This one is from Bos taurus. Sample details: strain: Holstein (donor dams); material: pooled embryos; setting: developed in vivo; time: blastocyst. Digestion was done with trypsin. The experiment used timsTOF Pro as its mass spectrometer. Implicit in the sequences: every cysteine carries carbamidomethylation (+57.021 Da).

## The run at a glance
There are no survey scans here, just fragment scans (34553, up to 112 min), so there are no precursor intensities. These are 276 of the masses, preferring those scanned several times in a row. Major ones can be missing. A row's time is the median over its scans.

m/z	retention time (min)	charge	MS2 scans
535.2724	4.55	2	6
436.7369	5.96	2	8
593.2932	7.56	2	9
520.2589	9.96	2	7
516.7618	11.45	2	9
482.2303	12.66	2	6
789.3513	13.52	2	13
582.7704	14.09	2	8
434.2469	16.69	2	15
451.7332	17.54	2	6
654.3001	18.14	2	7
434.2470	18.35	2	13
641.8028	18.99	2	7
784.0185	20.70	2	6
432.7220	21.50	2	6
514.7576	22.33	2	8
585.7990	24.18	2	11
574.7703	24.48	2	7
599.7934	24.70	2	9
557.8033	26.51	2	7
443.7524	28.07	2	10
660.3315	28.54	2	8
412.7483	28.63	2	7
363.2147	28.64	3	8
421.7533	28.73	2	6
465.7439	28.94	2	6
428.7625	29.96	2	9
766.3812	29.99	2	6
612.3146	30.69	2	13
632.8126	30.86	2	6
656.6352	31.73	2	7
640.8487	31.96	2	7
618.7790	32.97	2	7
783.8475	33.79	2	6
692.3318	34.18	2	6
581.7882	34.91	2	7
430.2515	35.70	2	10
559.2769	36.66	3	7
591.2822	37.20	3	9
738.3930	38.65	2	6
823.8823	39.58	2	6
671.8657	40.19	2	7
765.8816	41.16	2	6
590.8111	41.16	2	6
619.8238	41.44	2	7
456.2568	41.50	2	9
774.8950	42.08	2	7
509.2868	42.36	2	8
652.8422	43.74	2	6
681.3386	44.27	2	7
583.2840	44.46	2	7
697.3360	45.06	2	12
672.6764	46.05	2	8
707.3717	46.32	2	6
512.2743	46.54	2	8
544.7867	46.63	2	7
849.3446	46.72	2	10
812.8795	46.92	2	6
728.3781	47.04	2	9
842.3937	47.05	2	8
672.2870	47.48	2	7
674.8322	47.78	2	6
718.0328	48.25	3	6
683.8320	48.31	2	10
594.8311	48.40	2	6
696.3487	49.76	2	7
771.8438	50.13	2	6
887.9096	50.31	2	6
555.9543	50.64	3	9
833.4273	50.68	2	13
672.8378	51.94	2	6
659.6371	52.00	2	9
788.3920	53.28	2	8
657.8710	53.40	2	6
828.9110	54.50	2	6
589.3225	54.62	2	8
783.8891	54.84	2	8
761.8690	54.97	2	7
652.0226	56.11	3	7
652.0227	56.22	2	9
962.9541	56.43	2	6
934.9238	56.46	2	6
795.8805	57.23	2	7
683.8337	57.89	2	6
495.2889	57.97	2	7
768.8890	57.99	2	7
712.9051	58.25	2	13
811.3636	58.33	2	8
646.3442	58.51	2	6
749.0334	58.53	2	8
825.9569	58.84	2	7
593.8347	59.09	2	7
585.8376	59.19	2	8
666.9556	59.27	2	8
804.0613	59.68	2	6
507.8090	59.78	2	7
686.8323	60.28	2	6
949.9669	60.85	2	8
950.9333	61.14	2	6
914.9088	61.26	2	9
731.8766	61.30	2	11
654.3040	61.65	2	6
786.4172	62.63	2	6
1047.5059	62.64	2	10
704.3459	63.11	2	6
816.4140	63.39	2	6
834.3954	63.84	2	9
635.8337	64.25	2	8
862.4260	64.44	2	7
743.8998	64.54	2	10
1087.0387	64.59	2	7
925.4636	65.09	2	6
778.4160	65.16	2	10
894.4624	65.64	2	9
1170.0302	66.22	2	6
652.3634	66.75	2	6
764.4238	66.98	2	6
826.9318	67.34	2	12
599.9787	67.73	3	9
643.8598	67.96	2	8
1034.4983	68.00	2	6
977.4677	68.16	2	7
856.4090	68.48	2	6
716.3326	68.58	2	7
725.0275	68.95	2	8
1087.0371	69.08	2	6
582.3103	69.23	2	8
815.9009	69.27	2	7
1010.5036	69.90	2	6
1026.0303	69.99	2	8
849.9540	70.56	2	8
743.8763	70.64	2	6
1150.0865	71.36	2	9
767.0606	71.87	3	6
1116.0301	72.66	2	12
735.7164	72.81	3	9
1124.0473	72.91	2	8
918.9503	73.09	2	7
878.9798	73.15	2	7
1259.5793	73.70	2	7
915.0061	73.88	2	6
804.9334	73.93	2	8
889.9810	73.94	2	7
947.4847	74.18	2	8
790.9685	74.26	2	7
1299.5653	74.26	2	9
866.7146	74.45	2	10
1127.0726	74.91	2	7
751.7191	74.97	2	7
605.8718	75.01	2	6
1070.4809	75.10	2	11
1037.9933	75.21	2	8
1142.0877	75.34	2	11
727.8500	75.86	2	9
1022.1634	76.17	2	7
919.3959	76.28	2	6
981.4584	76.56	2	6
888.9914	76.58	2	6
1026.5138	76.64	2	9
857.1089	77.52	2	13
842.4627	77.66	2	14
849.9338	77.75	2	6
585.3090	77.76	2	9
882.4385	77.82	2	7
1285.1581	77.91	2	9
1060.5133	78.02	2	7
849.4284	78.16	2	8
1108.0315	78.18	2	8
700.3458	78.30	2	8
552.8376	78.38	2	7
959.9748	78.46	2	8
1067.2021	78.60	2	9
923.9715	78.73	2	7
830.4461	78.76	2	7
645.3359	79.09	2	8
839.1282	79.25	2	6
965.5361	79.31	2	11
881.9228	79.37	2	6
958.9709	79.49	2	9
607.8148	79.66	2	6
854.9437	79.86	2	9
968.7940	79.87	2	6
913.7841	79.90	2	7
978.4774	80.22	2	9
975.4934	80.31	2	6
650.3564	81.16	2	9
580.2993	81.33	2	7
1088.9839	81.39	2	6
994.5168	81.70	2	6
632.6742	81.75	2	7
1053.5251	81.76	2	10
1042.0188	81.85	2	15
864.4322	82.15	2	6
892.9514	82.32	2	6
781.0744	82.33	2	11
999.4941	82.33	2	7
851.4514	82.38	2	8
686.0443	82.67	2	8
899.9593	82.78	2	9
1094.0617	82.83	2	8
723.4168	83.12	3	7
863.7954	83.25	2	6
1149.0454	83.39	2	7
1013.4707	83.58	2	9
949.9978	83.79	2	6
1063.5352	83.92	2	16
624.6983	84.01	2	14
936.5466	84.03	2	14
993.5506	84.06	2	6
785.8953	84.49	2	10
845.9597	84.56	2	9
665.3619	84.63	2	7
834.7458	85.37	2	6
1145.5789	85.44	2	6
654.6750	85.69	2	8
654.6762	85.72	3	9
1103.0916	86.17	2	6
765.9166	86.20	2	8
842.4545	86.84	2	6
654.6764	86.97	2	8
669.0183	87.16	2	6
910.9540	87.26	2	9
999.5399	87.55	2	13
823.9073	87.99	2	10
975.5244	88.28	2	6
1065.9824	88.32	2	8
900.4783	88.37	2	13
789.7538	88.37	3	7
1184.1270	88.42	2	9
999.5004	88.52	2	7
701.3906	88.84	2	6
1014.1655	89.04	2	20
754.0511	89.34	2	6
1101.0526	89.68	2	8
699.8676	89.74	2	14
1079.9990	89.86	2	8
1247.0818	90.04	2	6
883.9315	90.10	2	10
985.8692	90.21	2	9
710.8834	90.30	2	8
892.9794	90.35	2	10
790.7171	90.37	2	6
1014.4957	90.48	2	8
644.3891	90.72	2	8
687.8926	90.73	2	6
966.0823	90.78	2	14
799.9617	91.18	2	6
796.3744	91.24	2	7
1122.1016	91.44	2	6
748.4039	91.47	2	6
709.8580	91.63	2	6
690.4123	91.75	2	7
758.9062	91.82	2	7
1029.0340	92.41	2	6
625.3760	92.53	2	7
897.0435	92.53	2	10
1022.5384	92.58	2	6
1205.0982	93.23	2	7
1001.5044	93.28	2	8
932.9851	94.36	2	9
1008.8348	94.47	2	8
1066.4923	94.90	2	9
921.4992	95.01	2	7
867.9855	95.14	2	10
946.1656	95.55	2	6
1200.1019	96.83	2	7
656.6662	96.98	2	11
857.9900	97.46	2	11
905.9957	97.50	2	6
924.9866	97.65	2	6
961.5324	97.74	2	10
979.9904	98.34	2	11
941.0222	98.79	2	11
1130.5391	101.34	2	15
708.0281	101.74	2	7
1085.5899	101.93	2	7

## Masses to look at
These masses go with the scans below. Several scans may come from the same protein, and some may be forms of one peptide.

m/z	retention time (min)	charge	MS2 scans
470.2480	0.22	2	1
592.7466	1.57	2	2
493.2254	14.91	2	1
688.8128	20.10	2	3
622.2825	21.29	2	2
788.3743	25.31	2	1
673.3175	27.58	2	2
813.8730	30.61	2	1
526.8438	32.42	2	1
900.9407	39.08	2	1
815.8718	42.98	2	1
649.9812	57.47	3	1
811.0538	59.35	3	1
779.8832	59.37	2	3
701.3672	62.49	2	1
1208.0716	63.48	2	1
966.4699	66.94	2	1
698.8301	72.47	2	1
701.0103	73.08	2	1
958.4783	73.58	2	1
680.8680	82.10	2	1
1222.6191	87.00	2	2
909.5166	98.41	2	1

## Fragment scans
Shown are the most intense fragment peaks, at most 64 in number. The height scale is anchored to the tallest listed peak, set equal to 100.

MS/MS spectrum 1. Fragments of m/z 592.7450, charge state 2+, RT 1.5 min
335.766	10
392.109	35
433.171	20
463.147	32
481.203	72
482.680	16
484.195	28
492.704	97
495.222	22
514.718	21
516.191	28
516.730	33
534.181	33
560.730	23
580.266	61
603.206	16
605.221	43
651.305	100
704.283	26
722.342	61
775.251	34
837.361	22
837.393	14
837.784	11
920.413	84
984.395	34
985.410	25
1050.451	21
First choice: AEM[+15.9949]DAAVSSCK
Probability correct: 99%
Source protein: Methylmalonate-semialdehyde/malonate-semialdehyde dehydrogenase [acylating], mitochondrial (ALDH6A1, Q07536)
Peaks accounted for:
int EM[+15.9949]D 392.11
b4 463.15
y4 481.20
y9-NH3++ 484.20
y9++ 492.70
b5 534.18
y5 580.27
b6 605.22
y6 651.31
b7 704.28
y7 722.34
y8 837.36
y9 984.40

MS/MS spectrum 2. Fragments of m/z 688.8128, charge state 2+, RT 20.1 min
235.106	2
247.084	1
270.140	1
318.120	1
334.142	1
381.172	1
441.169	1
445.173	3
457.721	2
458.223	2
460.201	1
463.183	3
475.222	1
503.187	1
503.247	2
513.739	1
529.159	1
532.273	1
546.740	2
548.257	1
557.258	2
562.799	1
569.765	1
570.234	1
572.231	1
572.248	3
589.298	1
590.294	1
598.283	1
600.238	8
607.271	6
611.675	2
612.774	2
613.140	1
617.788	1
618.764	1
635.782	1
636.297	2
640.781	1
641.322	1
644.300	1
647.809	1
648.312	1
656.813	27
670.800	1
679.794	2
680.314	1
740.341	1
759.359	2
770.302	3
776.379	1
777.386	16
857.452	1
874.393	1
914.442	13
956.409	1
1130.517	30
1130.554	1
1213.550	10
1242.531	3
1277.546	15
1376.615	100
First choice: VM[+15.9949]SEHSTLWDR
Probability correct: 99%
Source protein: NLR family pyrin domain containing 8 (NLRP8, E1BL33)
Peaks accounted for:
b3 334.14
int SEHS 441.17
b4-H2O 445.17
y7++ 457.72
b4 463.18
y8-NH3++ 513.74
a5 572.25
y4 589.30
b5 600.24
parent-CH4SO++ 656.81
b7-H2O 770.30
y6 777.39
y7 914.44
y9 1130.52
y10-CH4SO 1213.55
y10 1277.55
parent 1376.62

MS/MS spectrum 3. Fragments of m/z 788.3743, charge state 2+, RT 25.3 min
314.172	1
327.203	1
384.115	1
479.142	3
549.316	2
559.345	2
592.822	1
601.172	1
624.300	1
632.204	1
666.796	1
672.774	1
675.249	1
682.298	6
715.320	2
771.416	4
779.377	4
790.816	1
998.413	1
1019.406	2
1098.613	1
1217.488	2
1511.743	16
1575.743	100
First choice: DM[+15.9949]ESPTKPDEALVK
Probability correct: 90%
Source protein: Microtubule-associated protein 4 (MAP4, P36225)
Peaks accounted for:
b4 479.14
y10++ 549.32
y5 559.35
y11++ 592.82
b13++ 715.32
y7 771.42
parent-H2O++ 779.38
b11 1217.49
parent 1575.74

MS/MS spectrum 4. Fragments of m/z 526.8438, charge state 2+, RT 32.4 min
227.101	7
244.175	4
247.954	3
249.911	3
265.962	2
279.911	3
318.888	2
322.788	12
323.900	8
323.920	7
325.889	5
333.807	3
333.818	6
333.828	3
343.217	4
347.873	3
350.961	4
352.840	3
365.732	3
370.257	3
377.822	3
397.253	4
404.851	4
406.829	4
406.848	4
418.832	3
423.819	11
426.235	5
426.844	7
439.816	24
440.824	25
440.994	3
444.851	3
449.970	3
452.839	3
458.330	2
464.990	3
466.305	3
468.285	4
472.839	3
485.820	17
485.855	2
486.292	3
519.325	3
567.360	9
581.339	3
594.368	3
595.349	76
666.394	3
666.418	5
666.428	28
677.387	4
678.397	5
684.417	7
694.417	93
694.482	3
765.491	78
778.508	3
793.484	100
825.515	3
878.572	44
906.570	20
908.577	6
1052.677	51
First choice: VLRPEVVLK
Probability correct: 99%
Source protein: NLR family pyrin domain containing 8 (NLRP8, E1BL33)
Peaks accounted for:
int PE 227.10
y4 458.33
b4 466.31
a5 567.36
b5 595.35
y6-H2O 666.42
b6-NH3 677.39
y6 684.42
b6 694.42
a7 765.49
b7 793.48
a8 878.57
b8 906.57
parent 1052.68

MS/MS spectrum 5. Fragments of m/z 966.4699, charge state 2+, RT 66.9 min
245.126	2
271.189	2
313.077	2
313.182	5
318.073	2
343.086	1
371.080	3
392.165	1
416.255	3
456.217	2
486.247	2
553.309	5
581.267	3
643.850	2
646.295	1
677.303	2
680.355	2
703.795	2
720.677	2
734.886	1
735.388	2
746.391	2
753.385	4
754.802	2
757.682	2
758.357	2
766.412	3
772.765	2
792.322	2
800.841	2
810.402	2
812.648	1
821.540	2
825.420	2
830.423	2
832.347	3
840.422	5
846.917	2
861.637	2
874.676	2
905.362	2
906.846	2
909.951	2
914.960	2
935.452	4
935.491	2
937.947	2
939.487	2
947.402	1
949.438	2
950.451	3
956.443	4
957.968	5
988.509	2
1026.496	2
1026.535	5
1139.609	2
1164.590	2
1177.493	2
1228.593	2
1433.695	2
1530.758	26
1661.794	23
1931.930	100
First choice: NGVMPFM[+15.9949]LSVSAEHLQR
Probability correct: 99%
Source protein: NLR family pyrin domain containing 8 (NLRP8, E1BL33)
Peaks accounted for:
y3 416.26
y4 553.31
b6 646.30
y6-H2O 735.39
y6 753.39
y7 840.42
y8 939.49
parent-NH3++ 957.97
y9 1026.54
y10 1139.61
y12 1433.70
y13 1530.76
y14 1661.79
parent 1931.93

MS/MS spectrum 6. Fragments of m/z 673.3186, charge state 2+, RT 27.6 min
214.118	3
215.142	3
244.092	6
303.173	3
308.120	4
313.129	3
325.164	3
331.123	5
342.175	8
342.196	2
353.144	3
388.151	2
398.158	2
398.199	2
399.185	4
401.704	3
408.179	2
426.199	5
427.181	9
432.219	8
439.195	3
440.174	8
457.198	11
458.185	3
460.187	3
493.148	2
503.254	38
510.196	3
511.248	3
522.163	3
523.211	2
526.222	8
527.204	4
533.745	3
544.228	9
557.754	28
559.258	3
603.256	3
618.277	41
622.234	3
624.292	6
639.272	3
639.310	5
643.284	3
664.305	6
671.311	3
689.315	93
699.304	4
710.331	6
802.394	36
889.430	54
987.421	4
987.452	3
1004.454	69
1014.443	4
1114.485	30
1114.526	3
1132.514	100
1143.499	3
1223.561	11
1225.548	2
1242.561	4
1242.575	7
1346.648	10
First choice: NVQDSIADAEQR
Probability correct: 99%
Source protein: Keratin 2 (KRT2, G3MZ71) (or a close relative)
Peaks accounted for:
b2 214.12
int QD 244.09
y2 303.17
int QDS 331.12
b3 342.18
y7++ 401.70
y3 432.22
b4-H2O 439.20
b4-NH3 440.17
b4 457.20
y4 503.25
b5-H2O 526.22
b5-NH3 527.20
b5 544.23
y10-H2O++ 557.75
y5 618.28
b6-H2O 639.31
parent-H2O++ 664.31
y6-H2O 671.31
y6 689.32
b7-H2O 710.33
y7 802.39
y8 889.43
y9-NH3 987.42
y9 1004.45
y10-H2O 1114.49
y10 1132.51

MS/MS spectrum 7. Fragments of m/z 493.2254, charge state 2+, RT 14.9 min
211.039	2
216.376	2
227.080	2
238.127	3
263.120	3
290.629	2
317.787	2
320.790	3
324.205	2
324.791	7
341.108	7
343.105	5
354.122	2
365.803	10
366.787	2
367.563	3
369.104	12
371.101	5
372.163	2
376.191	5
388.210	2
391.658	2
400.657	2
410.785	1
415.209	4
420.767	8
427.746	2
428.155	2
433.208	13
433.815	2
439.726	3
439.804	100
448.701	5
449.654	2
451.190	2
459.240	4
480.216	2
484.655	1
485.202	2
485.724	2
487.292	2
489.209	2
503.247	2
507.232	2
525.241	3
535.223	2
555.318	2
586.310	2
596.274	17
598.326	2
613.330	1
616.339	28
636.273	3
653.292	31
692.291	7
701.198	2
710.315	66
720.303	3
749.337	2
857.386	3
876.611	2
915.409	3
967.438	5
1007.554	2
First choice: AGFGGYGSGGR
Probability correct: 99%
Source protein: Keratin 2 (KRT2, G3MZ71) (or a close relative)
Peaks accounted for:
b5-H2O 372.16
y4 376.19
y5 433.21
y10-H2O++ 448.70
b6-H2O 535.22
y6 596.27
y7-NH3 636.27
y7 653.29
y8 710.32
y9 857.39

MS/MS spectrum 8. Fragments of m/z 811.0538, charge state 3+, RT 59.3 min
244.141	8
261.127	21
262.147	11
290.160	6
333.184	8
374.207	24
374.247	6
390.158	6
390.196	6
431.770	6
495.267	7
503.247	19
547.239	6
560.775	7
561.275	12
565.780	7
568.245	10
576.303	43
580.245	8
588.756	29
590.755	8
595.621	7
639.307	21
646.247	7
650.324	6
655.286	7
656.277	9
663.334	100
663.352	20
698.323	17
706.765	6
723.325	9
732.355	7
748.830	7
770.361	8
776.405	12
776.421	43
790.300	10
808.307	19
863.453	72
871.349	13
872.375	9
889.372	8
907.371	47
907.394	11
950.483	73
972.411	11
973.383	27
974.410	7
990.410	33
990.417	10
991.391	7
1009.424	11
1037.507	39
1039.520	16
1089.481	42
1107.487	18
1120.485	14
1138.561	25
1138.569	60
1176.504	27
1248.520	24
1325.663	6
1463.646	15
First choice: M[+15.9949]SGDLSSNVTVSVTSSSISSGVASR
Probability correct: 99%
Source protein: Keratin 2 (KRT2, G3MZ71) (or a close relative)
Peaks accounted for:
y2-H2O 244.14
y2 262.15
y3 333.18
y12-H2O++ 560.78
y12-NH3++ 561.28
y6 576.30
y7 663.33
y8 776.42
b8-H2O 790.30
b8 808.31
y9 863.45
b9-H2O 889.37
b9 907.37
y10 950.48
b10-H2O 990.42
b10-NH3 991.39
y11 1037.51
b11-H2O 1089.48
b11 1107.49
y12 1138.57
b12-H2O 1176.50
b15-H2O 1463.65
Another precursor seems to contribute: M[+15.9949]LLEFTDTSYEEK, 2+, precursor 811.36. Ions: b3 374.21, b4 503.25, y5 655.29, y8 972.41, y10 1248.52

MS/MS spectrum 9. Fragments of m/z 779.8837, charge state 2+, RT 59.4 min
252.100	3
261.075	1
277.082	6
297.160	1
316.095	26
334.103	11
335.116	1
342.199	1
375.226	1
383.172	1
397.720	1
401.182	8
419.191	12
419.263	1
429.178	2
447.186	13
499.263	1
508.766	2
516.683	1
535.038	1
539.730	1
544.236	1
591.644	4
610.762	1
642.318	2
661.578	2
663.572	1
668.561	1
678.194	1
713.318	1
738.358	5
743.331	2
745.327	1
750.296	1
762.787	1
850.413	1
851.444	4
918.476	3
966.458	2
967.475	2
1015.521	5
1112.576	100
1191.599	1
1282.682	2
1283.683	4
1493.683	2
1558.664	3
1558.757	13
First choice: EM[+15.9949]GLPPETEAILDK
Probability correct: 90%
Source protein: Microtubule-associated protein 4 (MAP4, P36225)
Peaks accounted for:
b2 277.08
b3-H2O 316.10
b3 334.10
int ILD 342.20
y3 375.23
a4 419.19
b4-H2O 429.18
b4 447.19
y9-H2O++ 499.26
b5 544.24
y8 918.48
y9 1015.52
y10 1112.58
y12 1282.68
parent 1558.76

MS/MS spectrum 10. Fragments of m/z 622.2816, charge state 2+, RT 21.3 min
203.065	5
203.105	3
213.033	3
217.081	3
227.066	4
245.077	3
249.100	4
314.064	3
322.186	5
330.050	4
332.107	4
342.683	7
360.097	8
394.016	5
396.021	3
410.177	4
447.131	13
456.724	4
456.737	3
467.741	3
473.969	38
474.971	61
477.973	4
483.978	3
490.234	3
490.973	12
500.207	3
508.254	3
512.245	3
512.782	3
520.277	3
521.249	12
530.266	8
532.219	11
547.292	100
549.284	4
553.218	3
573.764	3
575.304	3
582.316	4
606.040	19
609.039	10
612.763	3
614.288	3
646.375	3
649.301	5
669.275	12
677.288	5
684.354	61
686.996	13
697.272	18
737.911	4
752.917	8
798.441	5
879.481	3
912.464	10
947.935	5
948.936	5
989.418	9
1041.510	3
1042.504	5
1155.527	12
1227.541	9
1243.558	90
First choice: SDEDIHPQFR
Probability correct: 99%
Source protein: Protein N-terminal glutamine amidohydrolase (NTAQ1, Q3T0D3)
Peaks accounted for:
b2 203.07
y2 322.19
b3 332.11
y5++ 342.68
b4 447.13
y7++ 456.74
y8-H2O++ 512.25
y8++ 521.25
y4-NH3 530.27
y4 547.29
y5 684.35
b6 697.27
y7 912.46
y8 1041.51
parent 1243.56

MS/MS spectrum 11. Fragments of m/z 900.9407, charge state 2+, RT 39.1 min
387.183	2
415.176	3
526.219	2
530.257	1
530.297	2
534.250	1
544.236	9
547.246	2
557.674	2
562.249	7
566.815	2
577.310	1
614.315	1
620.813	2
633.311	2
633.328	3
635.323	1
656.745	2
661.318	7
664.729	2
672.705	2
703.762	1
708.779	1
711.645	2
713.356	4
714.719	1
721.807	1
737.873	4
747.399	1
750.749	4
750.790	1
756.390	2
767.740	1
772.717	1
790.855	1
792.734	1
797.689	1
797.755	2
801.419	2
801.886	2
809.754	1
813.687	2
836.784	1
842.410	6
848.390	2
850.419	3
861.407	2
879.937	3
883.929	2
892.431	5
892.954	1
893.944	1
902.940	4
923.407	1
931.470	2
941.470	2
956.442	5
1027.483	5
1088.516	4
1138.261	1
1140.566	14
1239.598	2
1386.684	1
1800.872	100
First choice: TPESFVLANEHNTSVR
Probability correct: 99%
Source protein: protein-tyrosine-phosphatase (PTPN12, A0A3Q1M0B4)
Peaks accounted for:
a4 387.18
b4 415.18
a5 534.25
b5-H2O 544.24
b5 562.25
b6 661.32
y6 713.36
b7-H2O 756.39
y14++ 801.89
y7 842.41
y15++ 850.42
parent-NH3++ 892.43
b9-H2O 941.47
y8 956.44
y9 1027.48
b10 1088.52
y10 1140.57
y12 1386.68
parent 1800.87

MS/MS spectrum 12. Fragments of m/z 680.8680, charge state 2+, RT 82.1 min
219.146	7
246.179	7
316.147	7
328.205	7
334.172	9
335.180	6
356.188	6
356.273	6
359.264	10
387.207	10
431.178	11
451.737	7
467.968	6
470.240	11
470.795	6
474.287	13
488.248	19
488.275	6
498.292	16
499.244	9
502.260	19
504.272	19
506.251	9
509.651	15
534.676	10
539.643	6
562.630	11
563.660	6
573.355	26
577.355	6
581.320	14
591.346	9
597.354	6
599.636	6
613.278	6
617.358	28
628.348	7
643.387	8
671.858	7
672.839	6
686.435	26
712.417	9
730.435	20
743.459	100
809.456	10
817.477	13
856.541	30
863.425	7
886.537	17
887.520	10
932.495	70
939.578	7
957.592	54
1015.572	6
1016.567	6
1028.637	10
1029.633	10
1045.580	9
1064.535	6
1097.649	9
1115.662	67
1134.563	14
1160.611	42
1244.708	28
First choice: SLDLDSIITEVR
Probability correct: 99%
Source protein: Keratin 2 (KRT2, G3MZ71) (or a close relative)
Peaks accounted for:
b3 316.15
y4 504.27
b6-H2O 613.28
y5 617.36
y11-H2O++ 628.35
parent-H2O++ 671.86
y6 730.44
y7 817.48
y8 932.50
y9 1045.58
y10 1160.61
Another precursor seems to contribute: VFSATLGLVDIVK, 2+, precursor 681.40. Ions: y2 246.18, b3 334.17, y3 359.26, y4 474.29, y5 573.36, y6 686.44, y7 743.46, y8 856.54, y9 957.59, y11 1115.66

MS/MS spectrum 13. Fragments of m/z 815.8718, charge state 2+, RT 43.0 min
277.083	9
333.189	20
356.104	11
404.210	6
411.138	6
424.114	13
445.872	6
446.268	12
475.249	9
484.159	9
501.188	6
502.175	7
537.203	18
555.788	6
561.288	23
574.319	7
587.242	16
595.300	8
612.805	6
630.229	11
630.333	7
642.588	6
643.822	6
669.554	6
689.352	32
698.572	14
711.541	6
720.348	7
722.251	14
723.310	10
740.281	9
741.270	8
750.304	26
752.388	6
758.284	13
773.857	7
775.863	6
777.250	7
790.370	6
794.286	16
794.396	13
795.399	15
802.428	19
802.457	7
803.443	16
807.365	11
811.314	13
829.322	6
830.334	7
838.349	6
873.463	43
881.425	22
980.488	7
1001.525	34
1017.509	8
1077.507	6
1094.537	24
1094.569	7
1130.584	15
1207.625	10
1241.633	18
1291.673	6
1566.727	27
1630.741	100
First choice: MEM[+31.9898]INVSGYVAQEK
Probability correct: 45%
Close rivals: M[+31.9898]EMINVSGYVAQEK 40%
Source protein: Lon protease homolog, mitochondrial (LONP1, Q59HJ6)
Peaks accounted for (top candidate):
y3 404.21
b3 424.11
y4 475.25
b4 537.20
y5 574.32
y11-H2O++ 595.30
y6-NH3 720.35
b6 750.30
y7 794.40
parent-NH3++ 807.37
y8 881.43
y9 980.49
y10-NH3 1077.51
y10 1094.54
y11 1207.63

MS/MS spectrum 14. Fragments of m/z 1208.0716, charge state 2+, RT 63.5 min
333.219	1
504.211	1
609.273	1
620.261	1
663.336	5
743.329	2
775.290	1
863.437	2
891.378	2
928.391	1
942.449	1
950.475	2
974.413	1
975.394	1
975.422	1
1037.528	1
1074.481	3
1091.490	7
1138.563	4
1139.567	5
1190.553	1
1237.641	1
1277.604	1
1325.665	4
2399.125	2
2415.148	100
Against scan 8, the neutral mass is about 16.01 Da lighter. The peaks in common include that scan's y7, y9, y10, y11 and y12. Moved by the same mass: that scan's b9 to 891.38, b11 to 1091.49.
First choice: MSGDLSSNVTVSVTSSSISSGVASR
Probability correct: 90%
Source protein: Keratin 2 (KRT2, G3MZ71) (or a close relative)
Peaks accounted for:
b5 504.21
y7 663.34
b8-NH3 775.29
y9 863.44
b9 891.38
y10 950.48
b10-H2O 974.41
b10-NH3 975.42
y11 1037.53
b11-NH3 1074.48
b11 1091.49
y12 1138.56
y12 iso1 1139.57
y13 1237.64
b13 1277.60
parent 2415.15

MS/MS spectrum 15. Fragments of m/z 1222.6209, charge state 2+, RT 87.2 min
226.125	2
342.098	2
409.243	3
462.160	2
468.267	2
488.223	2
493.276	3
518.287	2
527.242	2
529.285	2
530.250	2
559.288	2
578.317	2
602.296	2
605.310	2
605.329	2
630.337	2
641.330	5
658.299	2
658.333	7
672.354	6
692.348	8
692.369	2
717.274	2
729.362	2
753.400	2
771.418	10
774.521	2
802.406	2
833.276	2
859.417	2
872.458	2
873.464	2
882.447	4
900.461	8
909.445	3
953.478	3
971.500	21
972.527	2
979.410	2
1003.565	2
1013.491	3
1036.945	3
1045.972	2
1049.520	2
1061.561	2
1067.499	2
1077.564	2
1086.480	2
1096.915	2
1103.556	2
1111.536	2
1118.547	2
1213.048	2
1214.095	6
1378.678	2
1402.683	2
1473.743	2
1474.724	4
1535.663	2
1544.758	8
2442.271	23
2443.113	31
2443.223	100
First choice: VAASLSEIEAPLDEDIVSSTEIR
Probability correct: 90%
Source protein: Microtubule-associated protein 4 (MAP4, P36225)
Peaks accounted for:
y4 518.29
b6 529.29
y5 605.33
a7 630.34
b7 658.33
y6 692.35
b8-H2O 753.40
b8 771.42
b9-H2O 882.45
b9 900.46
b10-H2O 953.48
b10 971.50
y19-H2O++ 1049.52
parent-NH3++ 1214.10
y13 1473.74
y14 1544.76

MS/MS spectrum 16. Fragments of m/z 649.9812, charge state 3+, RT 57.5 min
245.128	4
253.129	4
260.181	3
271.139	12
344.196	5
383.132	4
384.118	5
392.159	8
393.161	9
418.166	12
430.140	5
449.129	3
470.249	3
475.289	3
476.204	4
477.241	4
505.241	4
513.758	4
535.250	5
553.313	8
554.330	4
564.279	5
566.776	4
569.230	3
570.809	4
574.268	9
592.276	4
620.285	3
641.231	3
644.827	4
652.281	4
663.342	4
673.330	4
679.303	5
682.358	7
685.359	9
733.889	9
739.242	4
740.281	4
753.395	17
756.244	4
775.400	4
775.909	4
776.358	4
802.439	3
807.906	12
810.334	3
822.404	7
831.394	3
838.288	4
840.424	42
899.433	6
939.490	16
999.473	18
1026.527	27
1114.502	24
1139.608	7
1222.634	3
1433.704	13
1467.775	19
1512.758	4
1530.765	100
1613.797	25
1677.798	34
Against scan 5, the neutral mass is about 16.00 Da heavier. The peaks in common include scan 5's y4, y6, y7, y8, y9, y10, y12 and y13. Moved by the same mass: that scan's y14 to 1677.80.
First choice: NGVM[+15.9949]PFM[+15.9949]LSVSAEHLQR
Probability correct: 99%
Source protein: NLR family pyrin domain containing 8 (NLRP8, E1BL33)
Peaks accounted for:
int PF 245.13
b3-H2O 253.13
b3 271.14
int M[+15.9949]PF 392.16
b4 418.17
y8++ 470.25
int PFM[+15.9949]L 505.24
y4 553.31
int PFM[+15.9949]LS 592.28
y5 682.36
y6 753.40
y7-H2O 822.40
y7 840.42
y8 939.49
y9 1026.53
y10 1139.61
y12 1433.70
y13-H2O 1512.76
y13 1530.77
y14-CH4SO 1613.80
y14 1677.80

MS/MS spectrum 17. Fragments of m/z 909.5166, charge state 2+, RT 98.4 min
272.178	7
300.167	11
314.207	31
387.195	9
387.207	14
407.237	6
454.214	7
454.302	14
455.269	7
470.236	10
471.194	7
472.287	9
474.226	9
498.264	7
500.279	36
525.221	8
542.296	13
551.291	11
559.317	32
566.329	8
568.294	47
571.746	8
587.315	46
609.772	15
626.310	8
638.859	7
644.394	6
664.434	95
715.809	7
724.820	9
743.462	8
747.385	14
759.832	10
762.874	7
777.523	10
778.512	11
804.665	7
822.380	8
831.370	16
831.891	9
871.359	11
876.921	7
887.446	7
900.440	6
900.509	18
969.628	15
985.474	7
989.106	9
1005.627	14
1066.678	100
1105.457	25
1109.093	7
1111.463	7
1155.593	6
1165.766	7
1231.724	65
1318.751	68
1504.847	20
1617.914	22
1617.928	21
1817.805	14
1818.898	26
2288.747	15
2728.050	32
First choice: TVLWSPEDLIPLPLPK
Probability correct: 99%
Source protein: Zinc finger CCCH domain-containing protein 4 (ZC3H4, A0AAA9SY77)
Peaks accounted for:
b3 314.21
y4 454.30
a4 472.29
b4 500.28
a5 559.32
int PEDLI 568.29
b5 587.32
y6 664.43
y7 777.52
parent-H2O++ 900.51
y9 1005.63
y11 1231.72
y12 1318.75
y13 1504.85
y14 1617.93

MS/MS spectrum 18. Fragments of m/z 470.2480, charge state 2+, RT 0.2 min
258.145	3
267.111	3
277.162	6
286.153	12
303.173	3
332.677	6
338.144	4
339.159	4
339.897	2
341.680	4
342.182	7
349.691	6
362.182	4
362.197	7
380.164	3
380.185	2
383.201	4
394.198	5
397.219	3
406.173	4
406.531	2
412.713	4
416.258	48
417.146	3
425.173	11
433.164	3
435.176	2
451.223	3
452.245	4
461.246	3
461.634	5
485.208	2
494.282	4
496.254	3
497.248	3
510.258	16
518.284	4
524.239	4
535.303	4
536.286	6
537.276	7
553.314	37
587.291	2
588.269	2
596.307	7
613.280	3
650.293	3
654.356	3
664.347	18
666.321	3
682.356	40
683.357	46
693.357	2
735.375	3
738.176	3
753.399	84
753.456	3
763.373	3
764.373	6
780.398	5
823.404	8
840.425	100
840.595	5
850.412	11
Compared with scan 5, the neutral mass is about 992.44 Da lighter. The peaks in common include that scan's y3, y4, y6 and y7.
First choice: VSAEHLQR
Probability correct: 99%
Source protein: NLR family pyrin domain containing 8 (NLRP8, E1BL33)
Peaks accounted for:
b3 258.15
y4++ 277.16
y2-NH3 286.15
y2 303.17
y5-H2O++ 332.68
int AEH 338.14
y5++ 341.68
b7++ 383.20
y3 416.26
int SAEH 425.17
int AEHL 451.22
parent-H2O++ 461.25
b5 524.24
y4-H2O 535.30
y4-NH3 536.29
y4 553.31
y5-H2O 664.35
y5 682.36
y6-H2O 735.38
y6 753.40
y7-NH3 823.40
y7 840.43

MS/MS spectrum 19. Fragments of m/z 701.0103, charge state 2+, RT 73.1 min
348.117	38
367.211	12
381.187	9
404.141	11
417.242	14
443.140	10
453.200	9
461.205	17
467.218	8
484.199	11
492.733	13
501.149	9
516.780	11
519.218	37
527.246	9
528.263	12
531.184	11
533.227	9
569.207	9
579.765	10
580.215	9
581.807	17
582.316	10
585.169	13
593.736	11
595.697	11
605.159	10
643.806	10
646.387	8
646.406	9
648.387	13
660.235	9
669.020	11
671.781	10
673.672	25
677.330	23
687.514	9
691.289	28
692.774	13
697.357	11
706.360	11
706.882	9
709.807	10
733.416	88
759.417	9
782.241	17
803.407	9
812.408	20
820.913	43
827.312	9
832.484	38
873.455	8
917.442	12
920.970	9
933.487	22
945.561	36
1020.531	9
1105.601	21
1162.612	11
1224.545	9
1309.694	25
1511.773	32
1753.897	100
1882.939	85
First choice: unidentified

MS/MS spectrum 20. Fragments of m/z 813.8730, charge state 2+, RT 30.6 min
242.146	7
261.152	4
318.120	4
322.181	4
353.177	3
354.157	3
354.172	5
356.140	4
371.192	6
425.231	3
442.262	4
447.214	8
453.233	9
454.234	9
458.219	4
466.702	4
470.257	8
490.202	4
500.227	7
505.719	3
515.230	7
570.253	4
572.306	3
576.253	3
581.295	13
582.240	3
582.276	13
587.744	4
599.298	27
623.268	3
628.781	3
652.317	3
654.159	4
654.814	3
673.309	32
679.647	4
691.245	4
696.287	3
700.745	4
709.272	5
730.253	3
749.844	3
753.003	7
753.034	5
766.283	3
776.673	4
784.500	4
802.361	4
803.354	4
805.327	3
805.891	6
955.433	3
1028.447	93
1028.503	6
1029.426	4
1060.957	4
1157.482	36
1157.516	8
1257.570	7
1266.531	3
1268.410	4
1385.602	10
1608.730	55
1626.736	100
First choice: QLEVEPEEPEGENK
Probability correct: 99%
Source protein: Lon protease homolog, mitochondrial (LONP1, Q59HJ6)
Peaks accounted for:
b2 242.15
y2 261.15
b3-H2O 353.18
b3-NH3 354.17
int EPE 356.14
b3 371.19
a4 442.26
y4 447.21
b4-NH3 453.23
b4 470.26
y9-H2O++ 505.72
y10-H2O++ 570.25
y5 576.25
b5-H2O 581.30
int PEEPE 582.24
b5-NH3 582.28
b5 599.30
y11++ 628.78
y6 673.31
y13++ 749.84
y7 802.36
y9 1028.45
y10 1157.48
y12 1385.60
parent 1626.74

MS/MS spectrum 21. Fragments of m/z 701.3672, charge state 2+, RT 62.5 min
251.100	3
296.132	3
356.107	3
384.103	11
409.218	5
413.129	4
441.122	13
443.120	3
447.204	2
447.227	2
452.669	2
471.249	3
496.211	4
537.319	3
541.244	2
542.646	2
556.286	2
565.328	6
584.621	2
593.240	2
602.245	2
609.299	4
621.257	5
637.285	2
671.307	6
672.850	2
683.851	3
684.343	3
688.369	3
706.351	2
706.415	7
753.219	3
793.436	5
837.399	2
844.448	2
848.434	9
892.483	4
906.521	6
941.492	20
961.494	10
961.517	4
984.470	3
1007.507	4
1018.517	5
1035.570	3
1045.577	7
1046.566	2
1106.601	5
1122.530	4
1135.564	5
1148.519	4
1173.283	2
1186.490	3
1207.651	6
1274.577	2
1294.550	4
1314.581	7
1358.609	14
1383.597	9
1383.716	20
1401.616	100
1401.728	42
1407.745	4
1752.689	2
First choice: GHTAEILDFALSK
Probability correct: 90%
Source protein: Angio-associated migratory cell protein (AAMP, Q3SZK1)
Peaks accounted for:
b3 296.13
b5 496.21
y5 565.33
b6 609.30
y12++ 672.85
y7 793.44
b8 837.40
y8 906.52
b9 984.47
y9 1035.57
y10 1106.60
y11 1207.65
parent 1401.73

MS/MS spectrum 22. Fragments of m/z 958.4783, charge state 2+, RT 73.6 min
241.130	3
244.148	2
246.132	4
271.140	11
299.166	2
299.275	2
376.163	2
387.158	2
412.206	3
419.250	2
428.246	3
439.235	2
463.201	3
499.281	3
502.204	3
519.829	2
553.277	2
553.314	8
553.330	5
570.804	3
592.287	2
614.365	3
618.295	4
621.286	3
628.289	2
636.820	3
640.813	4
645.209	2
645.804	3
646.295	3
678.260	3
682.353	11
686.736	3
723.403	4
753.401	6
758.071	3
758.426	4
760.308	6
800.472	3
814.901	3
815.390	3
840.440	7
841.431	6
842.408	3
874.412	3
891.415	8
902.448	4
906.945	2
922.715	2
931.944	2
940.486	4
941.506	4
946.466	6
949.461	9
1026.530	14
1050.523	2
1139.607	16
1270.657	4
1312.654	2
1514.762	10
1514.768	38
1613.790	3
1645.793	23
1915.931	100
Against scan 5, the neutral mass is about 15.98 Da lighter. Shared peaks include that scan's b6, y4, y6, y7, y9 and y10. Shifted by that mass: that scan's y13 to 1514.77, y14 to 1645.79.
First choice: NGVMPFMLSVSAEHLQR
Probability correct: 99%
Source protein: NLR family pyrin domain containing 8 (NLRP8, E1BL33)
Peaks accounted for:
b3 271.14
y4 553.31
b6-H2O 628.29
b6 646.30
y5 682.35
y6 753.40
b7-NH3 760.31
y14-NH3++ 814.90
y7 840.44
parent-H2O++ 949.46
y9 1026.53
y10 1139.61
y11 1270.66
y13 1514.77
b15 1613.79
y14 1645.79
parent 1915.93

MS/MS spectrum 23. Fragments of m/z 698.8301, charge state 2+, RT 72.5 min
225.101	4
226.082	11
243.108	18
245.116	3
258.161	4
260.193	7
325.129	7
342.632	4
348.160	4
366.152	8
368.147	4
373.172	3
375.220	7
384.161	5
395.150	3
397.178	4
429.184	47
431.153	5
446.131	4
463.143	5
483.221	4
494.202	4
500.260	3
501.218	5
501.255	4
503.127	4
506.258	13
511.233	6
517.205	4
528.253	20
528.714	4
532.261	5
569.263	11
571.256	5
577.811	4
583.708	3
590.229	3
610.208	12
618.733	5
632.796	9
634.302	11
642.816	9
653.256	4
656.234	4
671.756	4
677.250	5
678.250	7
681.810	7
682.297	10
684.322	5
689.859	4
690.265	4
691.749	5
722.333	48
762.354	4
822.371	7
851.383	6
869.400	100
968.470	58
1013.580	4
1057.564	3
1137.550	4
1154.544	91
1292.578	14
First choice: NQWVFSEMDLK
Probability correct: 99%
Source protein: NLR family pyrin domain containing 8 (NLRP8, E1BL33)
Peaks accounted for:
b2-H2O 225.10
b2-NH3 226.08
b2 243.11
y2 260.19
y3 375.22
b3 429.18
int SEMD 463.14
a4 500.26
y4 506.26
b4-NH3 511.23
b4 528.25
y9-NH3++ 569.26
y10-H2O++ 632.80
y6 722.33
b6 762.35
y7-H2O 851.38
y7 869.40
y8 968.47
y9 1154.54

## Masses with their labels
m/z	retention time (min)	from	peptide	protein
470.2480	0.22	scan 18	VSAEHLQR	NLRP8
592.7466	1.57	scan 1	AEM[+15.9949]DAAVSSCK	ALDH6A1
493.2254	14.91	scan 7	AGFGGYGSGGR	KRT2 (or a close relative)
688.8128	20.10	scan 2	VM[+15.9949]SEHSTLWDR	NLRP8
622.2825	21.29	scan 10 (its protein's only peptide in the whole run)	SDEDIHPQFR	NTAQ1 (rests on one peptide)
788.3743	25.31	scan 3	DM[+15.9949]ESPTKPDEALVK	MAP4
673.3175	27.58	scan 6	NVQDSIADAEQR	KRT2 (or a close relative)
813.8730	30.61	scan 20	QLEVEPEEPEGENK	LONP1
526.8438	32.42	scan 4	VLRPEVVLK	NLRP8
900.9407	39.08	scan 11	TPESFVLANEHNTSVR	PTPN12
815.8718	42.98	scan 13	MEM[+31.9898]INVSGYVAQEK (site uncertain)	LONP1
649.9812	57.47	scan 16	NGVM[+15.9949]PFM[+15.9949]LSVSAEHLQR	NLRP8
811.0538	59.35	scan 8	M[+15.9949]SGDLSSNVTVSVTSSSISSGVASR	KRT2 (or a close relative)
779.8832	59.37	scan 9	EM[+15.9949]GLPPETEAILDK	MAP4
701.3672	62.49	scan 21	GHTAEILDFALSK	AAMP
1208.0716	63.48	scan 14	MSGDLSSNVTVSVTSSSISSGVASR	KRT2 (or a close relative)
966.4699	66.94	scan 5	NGVMPFM[+15.9949]LSVSAEHLQR	NLRP8
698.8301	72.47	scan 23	NQWVFSEMDLK	NLRP8
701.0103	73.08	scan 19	unknown	-
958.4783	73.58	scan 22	NGVMPFMLSVSAEHLQR	NLRP8
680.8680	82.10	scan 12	SLDLDSIITEVR	KRT2 (or a close relative)
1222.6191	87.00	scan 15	VAASLSEIEAPLDEDIVSSTEIR	MAP4
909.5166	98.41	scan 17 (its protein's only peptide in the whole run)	TVLWSPEDLIPLPLPK	ZC3H4 (rests on one peptide)

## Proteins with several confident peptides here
- Scans 2, 4, 5, 16, 18, 22 and 23: 5 peptides of NLR family pyrin domain containing 8 (NLRP8, E1BL33). These scans cover residues 40-56, 159-169, 467-477 and 1012-1020 of its 1061 residues.
- Scans 3, 9 and 15: 3 peptides of Microtubule-associated protein 4 (MAP4, P36225). These scans cover residues 277-290, 383-405 and 423-436 of its 1072 residues.
- Scans 6, 7, 8, 12 and 14: 4 peptides of Keratin 2 (KRT2, G3MZ71). These scans cover residues 342-353, 419-430 and 491-526 of its 619 residues.
- Scans 13 and 20: 2 peptides of Lon protease homolog, mitochondrial (LONP1, Q59HJ6). These scans cover residues 220-233 and 654-667 of its 961 residues.